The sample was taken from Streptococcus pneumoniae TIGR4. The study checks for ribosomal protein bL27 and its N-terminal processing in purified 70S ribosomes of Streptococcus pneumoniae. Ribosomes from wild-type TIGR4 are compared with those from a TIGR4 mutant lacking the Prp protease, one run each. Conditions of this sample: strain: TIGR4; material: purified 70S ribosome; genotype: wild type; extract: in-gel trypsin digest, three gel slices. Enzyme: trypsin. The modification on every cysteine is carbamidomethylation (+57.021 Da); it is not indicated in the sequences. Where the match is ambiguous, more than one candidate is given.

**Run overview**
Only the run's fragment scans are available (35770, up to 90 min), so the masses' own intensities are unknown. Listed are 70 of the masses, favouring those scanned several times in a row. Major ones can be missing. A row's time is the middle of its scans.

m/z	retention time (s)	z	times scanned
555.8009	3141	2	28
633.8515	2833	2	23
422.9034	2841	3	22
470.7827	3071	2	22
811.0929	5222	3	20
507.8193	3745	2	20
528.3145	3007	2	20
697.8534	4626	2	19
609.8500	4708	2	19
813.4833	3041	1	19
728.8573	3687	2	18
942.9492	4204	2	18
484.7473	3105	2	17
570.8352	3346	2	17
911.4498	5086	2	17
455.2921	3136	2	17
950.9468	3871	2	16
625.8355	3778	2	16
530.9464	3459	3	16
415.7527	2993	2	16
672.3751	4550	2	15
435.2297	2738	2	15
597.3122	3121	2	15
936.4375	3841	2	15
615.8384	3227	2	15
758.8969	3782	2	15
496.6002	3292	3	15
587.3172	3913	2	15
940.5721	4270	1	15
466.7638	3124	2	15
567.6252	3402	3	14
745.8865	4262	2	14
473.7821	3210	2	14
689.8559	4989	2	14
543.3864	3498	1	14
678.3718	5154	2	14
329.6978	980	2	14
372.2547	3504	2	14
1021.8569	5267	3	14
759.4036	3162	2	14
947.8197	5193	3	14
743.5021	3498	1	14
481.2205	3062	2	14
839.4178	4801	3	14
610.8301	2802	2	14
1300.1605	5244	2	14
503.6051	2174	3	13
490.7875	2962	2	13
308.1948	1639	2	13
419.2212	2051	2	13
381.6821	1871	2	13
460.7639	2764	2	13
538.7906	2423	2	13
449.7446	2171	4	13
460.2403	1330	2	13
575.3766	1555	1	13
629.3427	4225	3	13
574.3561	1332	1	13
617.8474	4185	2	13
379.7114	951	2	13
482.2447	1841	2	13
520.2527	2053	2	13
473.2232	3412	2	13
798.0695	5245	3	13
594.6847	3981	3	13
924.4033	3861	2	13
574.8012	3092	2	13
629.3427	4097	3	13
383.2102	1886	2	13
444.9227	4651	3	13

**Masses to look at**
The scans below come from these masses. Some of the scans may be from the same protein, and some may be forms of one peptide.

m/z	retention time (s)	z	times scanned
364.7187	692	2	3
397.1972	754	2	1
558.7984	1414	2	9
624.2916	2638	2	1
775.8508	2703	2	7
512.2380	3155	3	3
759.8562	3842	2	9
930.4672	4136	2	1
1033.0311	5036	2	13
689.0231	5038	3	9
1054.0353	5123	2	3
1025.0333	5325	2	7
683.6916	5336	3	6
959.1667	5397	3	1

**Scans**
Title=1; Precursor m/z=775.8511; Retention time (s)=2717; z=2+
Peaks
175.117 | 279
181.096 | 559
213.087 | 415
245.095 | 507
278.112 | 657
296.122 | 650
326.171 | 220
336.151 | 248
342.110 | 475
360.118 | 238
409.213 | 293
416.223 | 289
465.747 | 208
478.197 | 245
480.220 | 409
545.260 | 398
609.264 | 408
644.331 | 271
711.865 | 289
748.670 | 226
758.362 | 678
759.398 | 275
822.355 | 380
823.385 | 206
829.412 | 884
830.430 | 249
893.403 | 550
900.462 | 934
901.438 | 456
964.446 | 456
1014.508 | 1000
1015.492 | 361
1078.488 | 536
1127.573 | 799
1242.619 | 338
Proposed peptide: M[+15.9949]PDLNAANVESAM[+15.9949]R
Confidence in the match: very high
Peak labels: 175.117 is y1, 480.220 is y4, 609.264 is y5, 822.355 is y7, 893.403 is y8, 964.446 is y9, 1078.488 is y10, 245.095 is b2, 360.118 is b3, 416.223 is y4-CH4SO, 545.260 is y5-CH4SO, 644.331 is y6-CH4SO, 829.412 is y8-CH4SO, 1127.573 is y11-CH4SO, 181.096 is b2-CH4SO, 296.122 is b3-CH4SO, 342.110 is b3-H2O, 326.171 is int PDL

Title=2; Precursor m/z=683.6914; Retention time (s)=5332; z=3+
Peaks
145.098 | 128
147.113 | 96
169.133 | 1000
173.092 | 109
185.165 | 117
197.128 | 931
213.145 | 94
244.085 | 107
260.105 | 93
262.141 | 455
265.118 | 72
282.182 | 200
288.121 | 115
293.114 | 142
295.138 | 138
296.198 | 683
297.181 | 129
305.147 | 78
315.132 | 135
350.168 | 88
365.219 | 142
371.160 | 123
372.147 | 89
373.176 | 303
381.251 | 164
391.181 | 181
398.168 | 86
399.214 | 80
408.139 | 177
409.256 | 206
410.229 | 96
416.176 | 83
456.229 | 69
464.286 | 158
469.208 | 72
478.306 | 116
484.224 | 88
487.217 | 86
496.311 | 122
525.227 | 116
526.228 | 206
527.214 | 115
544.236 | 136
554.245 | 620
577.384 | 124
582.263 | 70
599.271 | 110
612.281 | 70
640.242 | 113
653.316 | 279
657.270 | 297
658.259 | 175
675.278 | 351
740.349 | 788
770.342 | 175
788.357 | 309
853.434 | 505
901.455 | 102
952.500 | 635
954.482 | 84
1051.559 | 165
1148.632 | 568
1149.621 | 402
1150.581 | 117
Proposed peptide: TADQAGMIIPVVISVYEDK
Confidence in the match: very high
Peak labels: 147.113 is y1, 262.141 is y2, 391.181 is y3, 554.245 is y4, 653.316 is y5, 740.349 is y6, 853.434 is y7, 952.500 is y8, 1051.559 is y9, 1148.632 is y10, 173.092 is b2, 288.121 is b3, 416.176 is b4, 487.217 is b5, 544.236 is b6, 675.278 is b7, 788.357 is b8, 901.455 is b9, 373.176 is y3-H2O, 398.168 is b4-H2O, 469.208 is b5-H2O, 526.228 is b6-H2O, 527.214 is b6-NH3, 657.270 is b7-H2O, 658.259 is b7-NH3, 770.342 is b8-H2O, 145.098 is a2, 169.133 is int PV-CO, 197.128 is int PV, 260.105 is int AGM, 265.118 is int YE-CO, 293.114 is int YE, 296.198 is int PVV, 315.132 is int ADQ, 408.139 is int YED, 496.311 is int PVVIS

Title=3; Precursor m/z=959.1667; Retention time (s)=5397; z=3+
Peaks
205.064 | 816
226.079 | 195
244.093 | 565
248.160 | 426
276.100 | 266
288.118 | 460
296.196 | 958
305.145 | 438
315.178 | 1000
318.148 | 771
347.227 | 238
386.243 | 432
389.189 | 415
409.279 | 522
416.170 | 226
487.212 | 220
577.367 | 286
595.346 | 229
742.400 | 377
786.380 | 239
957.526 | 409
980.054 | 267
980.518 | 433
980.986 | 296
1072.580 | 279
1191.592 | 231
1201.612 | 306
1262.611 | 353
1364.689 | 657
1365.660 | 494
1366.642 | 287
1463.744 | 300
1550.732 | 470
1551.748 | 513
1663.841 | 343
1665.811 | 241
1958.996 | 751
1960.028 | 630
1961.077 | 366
Compared with scan 2, this peptide measures about 826.43 Da heavier. Recurring here: that scan's b3, b4 and b5.
Proposed peptide: TADQAGM[+15.9949]IIPVVISVYEDKSFTFVTK
Confidence in the match: very high
Peak labels: 248.160 is y2, 347.227 is y3, 595.346 is y5, 742.400 is y6, 957.526 is y8, 1072.580 is y9, 1201.612 is y10, 1364.689 is y11, 1463.744 is y12, 1663.841 is y14, 288.118 is b3, 416.170 is b4, 487.212 is b5, 1191.592 is b22²⁺, 276.100 is int AGM[+15.9949], 296.196 is int PVV, 318.148 is int GM[+15.9949]I, 409.279 is int IPVV

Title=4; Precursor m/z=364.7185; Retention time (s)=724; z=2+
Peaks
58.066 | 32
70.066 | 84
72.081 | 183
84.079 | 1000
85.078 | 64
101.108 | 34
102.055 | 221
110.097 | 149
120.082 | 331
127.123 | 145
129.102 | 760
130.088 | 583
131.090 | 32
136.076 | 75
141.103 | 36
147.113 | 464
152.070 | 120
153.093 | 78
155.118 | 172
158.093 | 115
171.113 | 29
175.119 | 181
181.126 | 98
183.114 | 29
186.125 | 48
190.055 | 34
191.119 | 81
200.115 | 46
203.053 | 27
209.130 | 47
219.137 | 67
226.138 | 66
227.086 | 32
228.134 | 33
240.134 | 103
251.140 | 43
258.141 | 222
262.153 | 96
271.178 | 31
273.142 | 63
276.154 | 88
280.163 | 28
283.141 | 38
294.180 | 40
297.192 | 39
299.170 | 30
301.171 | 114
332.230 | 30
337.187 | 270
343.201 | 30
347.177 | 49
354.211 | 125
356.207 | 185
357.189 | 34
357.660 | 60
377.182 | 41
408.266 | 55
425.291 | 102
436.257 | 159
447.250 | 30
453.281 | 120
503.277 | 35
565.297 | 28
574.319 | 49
Proposed peptide: [+26.0157]-KAAGVEK
Confidence in the match: high
Peak labels: 147.113 is y1, 276.154 is y2, 503.277 is y5, 574.319 is y6, 155.118 is b1, 297.192 is b3, 354.211 is b4, 453.281 is b5, 129.102 is y1-H2O, 130.088 is y1-NH3, 258.141 is y2-H2O, 209.130 is b2-NH3, 280.163 is b3-NH3, 337.187 is b4-NH3, 436.257 is b5-NH3, 565.297 is b6-NH3, 127.123 is a1, 356.207 is precursor-NH3²⁺, 228.134 is int AGV, 299.170 is int AAGV, 72.081 is V immonium, 101.108 is K immonium, 102.055 is E immonium, 131.090 is y1-NH3 iso1

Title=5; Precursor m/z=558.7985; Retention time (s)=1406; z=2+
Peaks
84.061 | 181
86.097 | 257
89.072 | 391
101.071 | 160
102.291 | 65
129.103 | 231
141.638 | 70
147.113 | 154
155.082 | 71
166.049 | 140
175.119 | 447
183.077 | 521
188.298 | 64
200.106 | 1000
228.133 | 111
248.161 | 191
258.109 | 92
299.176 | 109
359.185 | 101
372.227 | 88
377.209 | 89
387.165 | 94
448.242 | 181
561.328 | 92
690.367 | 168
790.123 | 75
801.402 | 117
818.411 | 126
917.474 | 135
Proposed peptide: AQVQEIAETK
Confidence in the match: very high
Peak labels: 147.113 is y1, 248.161 is y2, 377.209 is y3, 448.242 is y4, 561.328 is y5, 690.367 is y6, 818.411 is y7, 200.106 is b2, 299.176 is b3, 129.103 is y1-H2O, 359.185 is y3-H2O, 801.402 is y7-NH3, 183.077 is b2-NH3, 258.109 is int QE, 86.097 is L/I immonium, 101.071 is Q immonium

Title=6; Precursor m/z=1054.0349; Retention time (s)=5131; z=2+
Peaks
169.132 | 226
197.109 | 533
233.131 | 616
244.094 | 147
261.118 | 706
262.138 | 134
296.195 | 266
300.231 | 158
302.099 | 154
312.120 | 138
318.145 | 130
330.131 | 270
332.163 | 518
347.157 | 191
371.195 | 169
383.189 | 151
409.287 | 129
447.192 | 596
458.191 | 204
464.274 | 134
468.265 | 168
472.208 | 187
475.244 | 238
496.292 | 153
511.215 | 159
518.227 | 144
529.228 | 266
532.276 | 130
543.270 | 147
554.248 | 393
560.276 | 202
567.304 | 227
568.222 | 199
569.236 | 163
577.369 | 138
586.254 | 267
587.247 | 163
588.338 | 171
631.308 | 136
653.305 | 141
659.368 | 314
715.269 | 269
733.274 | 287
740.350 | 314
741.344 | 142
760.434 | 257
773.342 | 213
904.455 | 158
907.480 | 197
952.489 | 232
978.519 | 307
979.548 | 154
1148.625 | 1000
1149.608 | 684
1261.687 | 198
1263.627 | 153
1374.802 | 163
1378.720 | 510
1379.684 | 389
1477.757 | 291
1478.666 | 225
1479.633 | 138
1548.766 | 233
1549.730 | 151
Compared with scan 2, the neutral mass is about 58.00 Da heavier. The peaks in common include scan 2's y2, y4, y5, y6, y8 and y10. Moved by the same mass: that scan's b7 to 733.274.
Proposed peptide: [+42.0106]-TADQAGM[+15.9949]IIPVVISVYEDK
Confidence in the match: high
Peak labels: 262.138 is y2, 554.248 is y4, 653.305 is y5, 740.350 is y6, 952.489 is y8, 1148.625 is y10, 1261.687 is y11, 1374.802 is y12, 330.131 is b3, 458.191 is b4, 529.228 is b5, 586.254 is b6, 733.274 is b7, 312.120 is b3-H2O, 511.215 is b5-H2O, 715.269 is b7-H2O

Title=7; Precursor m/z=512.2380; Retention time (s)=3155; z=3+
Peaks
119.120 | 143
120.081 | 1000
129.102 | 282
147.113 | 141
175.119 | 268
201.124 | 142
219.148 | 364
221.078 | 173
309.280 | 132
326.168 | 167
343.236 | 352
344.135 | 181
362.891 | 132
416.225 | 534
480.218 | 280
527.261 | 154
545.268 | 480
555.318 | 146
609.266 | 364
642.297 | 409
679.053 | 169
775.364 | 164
Relative to scan 1, this peptide measures about 16.00 Da lighter. Recurring here: that scan's y1, y4 and y5.
Proposed peptide: MPDLNAANVESAM[+15.9949]R
Confidence in the match: high
Peak labels: 175.119 is y1, 480.218 is y4, 609.266 is y5, 642.297 is b6, 416.225 is y4-CH4SO, 545.268 is y5-CH4SO, 326.168 is int PDL

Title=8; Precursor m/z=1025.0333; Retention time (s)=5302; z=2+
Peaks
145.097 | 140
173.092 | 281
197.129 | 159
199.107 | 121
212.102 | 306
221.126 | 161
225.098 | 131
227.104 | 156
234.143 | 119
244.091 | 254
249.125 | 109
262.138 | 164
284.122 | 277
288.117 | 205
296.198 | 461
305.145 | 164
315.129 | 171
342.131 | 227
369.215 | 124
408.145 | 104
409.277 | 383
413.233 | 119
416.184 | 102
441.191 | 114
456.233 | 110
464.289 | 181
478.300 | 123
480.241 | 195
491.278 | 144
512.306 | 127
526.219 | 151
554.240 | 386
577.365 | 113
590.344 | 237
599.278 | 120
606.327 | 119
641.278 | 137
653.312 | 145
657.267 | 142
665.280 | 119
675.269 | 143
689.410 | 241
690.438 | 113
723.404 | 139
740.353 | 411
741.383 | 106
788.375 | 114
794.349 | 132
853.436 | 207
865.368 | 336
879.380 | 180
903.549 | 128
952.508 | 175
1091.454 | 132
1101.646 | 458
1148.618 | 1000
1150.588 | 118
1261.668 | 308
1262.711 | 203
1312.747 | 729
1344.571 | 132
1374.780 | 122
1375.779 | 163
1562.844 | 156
The same neutral mass as scan 2, at another charge. Shared peaks include that scan's b8, y2, y4, y5, y6, y7, y8 and y10.
Proposed peptide: TADQAGMIIPVVISVYEDK
Confidence in the match: very high
Peak labels: 262.138 is y2, 554.240 is y4, 653.312 is y5, 740.353 is y6, 853.436 is y7, 952.508 is y8, 1148.618 is y10, 1374.780 is y12, 1562.844 is y14, 173.092 is b2, 288.117 is b3, 416.184 is b4, 675.269 is b7, 788.375 is b8, 526.219 is b6-H2O, 657.267 is b7-H2O, 145.097 is a2, 296.198 is int PVV, 315.129 is int ADQ, 409.277 is int IPVV, 1375.779 is y12 iso1

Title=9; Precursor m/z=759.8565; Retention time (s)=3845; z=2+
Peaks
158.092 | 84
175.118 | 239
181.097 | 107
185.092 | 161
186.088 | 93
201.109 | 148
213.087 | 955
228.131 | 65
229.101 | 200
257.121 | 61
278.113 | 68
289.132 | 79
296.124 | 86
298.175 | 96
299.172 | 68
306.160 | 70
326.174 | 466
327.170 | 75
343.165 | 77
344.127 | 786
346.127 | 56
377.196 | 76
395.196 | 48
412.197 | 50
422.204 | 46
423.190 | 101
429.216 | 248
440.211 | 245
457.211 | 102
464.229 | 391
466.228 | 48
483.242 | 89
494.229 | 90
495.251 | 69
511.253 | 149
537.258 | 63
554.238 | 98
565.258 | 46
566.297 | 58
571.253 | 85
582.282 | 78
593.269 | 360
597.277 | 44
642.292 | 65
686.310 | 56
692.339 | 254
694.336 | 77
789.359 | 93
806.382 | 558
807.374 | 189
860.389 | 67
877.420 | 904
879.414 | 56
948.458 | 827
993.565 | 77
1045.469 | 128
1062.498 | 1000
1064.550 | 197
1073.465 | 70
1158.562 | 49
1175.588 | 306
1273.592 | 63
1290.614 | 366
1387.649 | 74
Against scan 7, this peptide measures about 15.99 Da lighter. The peaks in common include that scan's b6 and y1. Shifted by that mass: that scan's y4 to 464.229, y5 to 593.269.
Proposed peptide: MPDLNAANVESAMR
Confidence in the match: very high
Peak labels: 175.118 is y1, 306.160 is y2, 377.196 is y3, 464.229 is y4, 593.269 is y5, 692.339 is y6, 806.382 is y7, 877.420 is y8, 948.458 is y9, 1062.498 is y10, 1175.588 is y11, 1290.614 is y12, 1387.649 is y13, 694.336 is y13²⁺, 229.101 is b2, 344.127 is b3, 457.211 is b4, 571.253 is b5, 642.292 is b6, 158.092 is y1-NH3, 289.132 is y2-NH3, 789.359 is y7-NH3, 860.389 is y8-NH3, 1045.469 is y10-NH3, 1158.562 is y11-NH3, 1273.592 is y12-NH3, 201.109 is a2, 429.216 is a4, 185.092 is int PD-CO, 186.088 is int NA, 213.087 is int PD, 299.172 is int LNA, 440.211 is int PDLN, 511.253 is int PDLNA

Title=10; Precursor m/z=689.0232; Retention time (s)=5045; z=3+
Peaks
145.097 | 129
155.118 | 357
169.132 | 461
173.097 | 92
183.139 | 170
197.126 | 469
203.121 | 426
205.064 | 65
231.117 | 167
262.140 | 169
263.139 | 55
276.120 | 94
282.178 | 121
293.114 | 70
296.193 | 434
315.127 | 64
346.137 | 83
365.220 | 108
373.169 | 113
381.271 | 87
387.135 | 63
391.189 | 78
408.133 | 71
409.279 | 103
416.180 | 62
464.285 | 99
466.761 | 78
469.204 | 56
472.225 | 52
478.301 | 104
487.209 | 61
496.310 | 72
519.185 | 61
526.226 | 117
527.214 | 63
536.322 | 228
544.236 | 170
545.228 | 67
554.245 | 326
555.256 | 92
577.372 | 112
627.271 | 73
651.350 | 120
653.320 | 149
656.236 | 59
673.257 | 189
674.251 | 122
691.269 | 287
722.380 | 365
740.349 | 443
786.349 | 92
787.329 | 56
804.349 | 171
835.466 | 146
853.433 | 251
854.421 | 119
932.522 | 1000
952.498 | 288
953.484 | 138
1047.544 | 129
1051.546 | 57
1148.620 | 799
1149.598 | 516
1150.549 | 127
Relative to scan 2, this peptide measures about 16.00 Da heavier. Shared peaks include that scan's y2, y3, y4, y5, y6, y7, y8 and y10. Shifted by that mass: scan 2's b7 to 691.269, b8 to 804.349.
Proposed peptide: TADQAGM[+15.9949]IIPVVISVYEDK
Confidence in the match: very high
Peak labels: 262.140 is y2, 391.189 is y3, 554.245 is y4, 653.320 is y5, 740.349 is y6, 853.433 is y7, 952.498 is y8, 1148.620 is y10, 416.180 is b4, 487.209 is b5, 544.236 is b6, 691.269 is b7, 804.349 is b8, 373.169 is y3-H2O, 469.204 is b5-H2O, 526.226 is b6-H2O, 527.214 is b6-NH3, 627.271 is b7-CH4SO, 673.257 is b7-H2O, 674.251 is b7-NH3, 786.349 is b8-H2O, 787.329 is b8-NH3, 145.097 is a2, 315.127 is int ADQ, 409.279 is int IPVV, 496.310 is int PVVIS
Likely interfering peptide: VMTDPIADFLTR/2 at m/z 689.86, with 231.117 is b2, 536.322 is y4, 651.350 is y5, 722.380 is y6, 835.466 is y7, 932.522 is y8, 1047.544 is y9

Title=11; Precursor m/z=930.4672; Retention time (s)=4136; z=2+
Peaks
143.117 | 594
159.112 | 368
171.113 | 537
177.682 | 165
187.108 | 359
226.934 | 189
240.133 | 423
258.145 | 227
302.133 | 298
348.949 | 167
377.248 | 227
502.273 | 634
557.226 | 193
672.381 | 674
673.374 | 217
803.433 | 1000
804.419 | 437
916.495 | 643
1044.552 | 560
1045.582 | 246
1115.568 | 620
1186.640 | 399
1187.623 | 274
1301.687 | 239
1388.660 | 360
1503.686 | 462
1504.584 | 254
Proposed peptide: AVSVDSDAAQLMGINVNR
Confidence in the match: very high
Peak labels: 502.273 is y4, 672.381 is y6, 803.433 is y7, 916.495 is y8, 1044.552 is y9, 1186.640 is y11, 1301.687 is y12, 171.113 is b2, 258.145 is b3, 240.133 is b3-H2O, 143.117 is a2, 159.112 is int VS-CO, 187.108 is int VS, 302.133 is int SVD

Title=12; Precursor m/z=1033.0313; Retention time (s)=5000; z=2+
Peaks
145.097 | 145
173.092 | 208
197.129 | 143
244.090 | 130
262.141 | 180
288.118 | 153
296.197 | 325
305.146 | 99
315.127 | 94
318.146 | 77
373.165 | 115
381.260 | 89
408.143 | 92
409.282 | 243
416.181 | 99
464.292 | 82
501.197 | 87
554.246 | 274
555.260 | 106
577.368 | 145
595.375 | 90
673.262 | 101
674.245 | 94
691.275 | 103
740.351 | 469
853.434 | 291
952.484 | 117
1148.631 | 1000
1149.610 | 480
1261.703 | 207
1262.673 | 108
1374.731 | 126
Same neutral mass as scan 10, at another charge. The peaks in common include scan 10's b4, b7, y2, y4, y6, y7, y8 and y10.
Proposed peptide: TADQAGM[+15.9949]IIPVVISVYEDK
Confidence in the match: very high
Peak labels: 262.141 is y2, 554.246 is y4, 740.351 is y6, 853.434 is y7, 952.484 is y8, 1148.631 is y10, 1261.703 is y11, 173.092 is b2, 288.118 is b3, 416.181 is b4, 691.275 is b7, 373.165 is y3-H2O, 673.262 is b7-H2O, 674.245 is b7-NH3, 145.097 is a2, 197.129 is int PV, 296.197 is int PVV, 408.143 is int YED, 409.282 is int IPVV

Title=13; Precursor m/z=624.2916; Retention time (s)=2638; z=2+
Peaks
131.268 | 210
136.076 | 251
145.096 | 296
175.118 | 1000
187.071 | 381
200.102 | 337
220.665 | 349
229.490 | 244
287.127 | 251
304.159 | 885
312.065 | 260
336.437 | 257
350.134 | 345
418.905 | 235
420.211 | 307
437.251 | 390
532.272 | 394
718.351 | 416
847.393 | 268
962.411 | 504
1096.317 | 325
Proposed peptide: ATLDEADIDER
Confidence in the match: very high
Peak labels: 175.118 is y1, 304.159 is y2, 532.272 is y4, 847.393 is y7, 962.411 is y8, 145.096 is a2, 187.071 is int AD

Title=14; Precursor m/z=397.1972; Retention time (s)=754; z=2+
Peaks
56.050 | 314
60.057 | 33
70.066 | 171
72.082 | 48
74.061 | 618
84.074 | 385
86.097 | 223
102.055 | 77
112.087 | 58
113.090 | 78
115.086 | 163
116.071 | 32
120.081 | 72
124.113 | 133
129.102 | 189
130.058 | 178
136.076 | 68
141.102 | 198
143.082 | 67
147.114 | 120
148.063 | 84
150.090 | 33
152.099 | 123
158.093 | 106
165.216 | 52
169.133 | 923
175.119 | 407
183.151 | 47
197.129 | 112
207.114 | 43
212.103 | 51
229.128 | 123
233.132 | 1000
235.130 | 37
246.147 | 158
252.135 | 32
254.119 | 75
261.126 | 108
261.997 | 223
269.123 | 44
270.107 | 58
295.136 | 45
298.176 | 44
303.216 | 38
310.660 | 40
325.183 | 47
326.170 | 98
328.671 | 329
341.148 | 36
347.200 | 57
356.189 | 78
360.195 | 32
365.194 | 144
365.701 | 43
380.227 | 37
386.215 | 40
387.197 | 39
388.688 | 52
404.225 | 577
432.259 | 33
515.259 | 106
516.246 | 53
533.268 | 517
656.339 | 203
Proposed peptide: M[+15.9949]IEGTAR
Confidence in the match: very high
Peak labels: 175.119 is y1, 347.200 is y3, 404.225 is y4, 533.268 is y5, 261.126 is b2, 158.093 is y1-NH3, 229.128 is y2-NH3, 386.215 is y4-H2O, 387.197 is y4-NH3, 515.259 is y5-H2O, 516.246 is y5-NH3, 197.129 is b2-CH4SO, 326.170 is b3-CH4SO, 233.132 is a2, 388.688 is precursor-NH3²⁺, 74.061 is T immonium, 86.097 is L/I immonium, 102.055 is E immonium, 112.087 is R-NH3 immonium

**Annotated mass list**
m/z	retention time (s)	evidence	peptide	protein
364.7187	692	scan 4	[+26.0157]-KAAGVEK	rplK
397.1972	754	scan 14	M[+15.9949]IEGTAR	rplK
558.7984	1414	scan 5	AQVQEIAETK	rplK
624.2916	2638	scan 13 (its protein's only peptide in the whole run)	ATLDEADIDER	Sortase family protein (A0A4J2B0H5) (rests on one peptide)
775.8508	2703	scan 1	M[+15.9949]PDLNAANVESAM[+15.9949]R	rplK
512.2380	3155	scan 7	MPDLNAANVESAM[+15.9949]R	rplK
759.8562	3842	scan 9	MPDLNAANVESAMR	rplK
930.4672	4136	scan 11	AVSVDSDAAQLMGINVNR	livH
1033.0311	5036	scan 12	TADQAGM[+15.9949]IIPVVISVYEDK	rplK
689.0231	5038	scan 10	TADQAGM[+15.9949]IIPVVISVYEDK	rplK
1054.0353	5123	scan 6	[+42.0106]-TADQAGM[+15.9949]IIPVVISVYEDK	rplK
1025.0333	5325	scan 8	TADQAGMIIPVVISVYEDK	rplK
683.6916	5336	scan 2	TADQAGMIIPVVISVYEDK	rplK
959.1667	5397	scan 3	TADQAGM[+15.9949]IIPVVISVYEDKSFTFVTK	rplK

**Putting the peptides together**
- Scans 1, 2, 3, 4, 5, 6, 7, 8, 9, 10, 12 and 14: 6 peptides of Large ribosomal subunit protein uL11 (rplK, Q97RZ6). These scans cover residues 46-71, 81-87 and 103-133 of its 141 residues.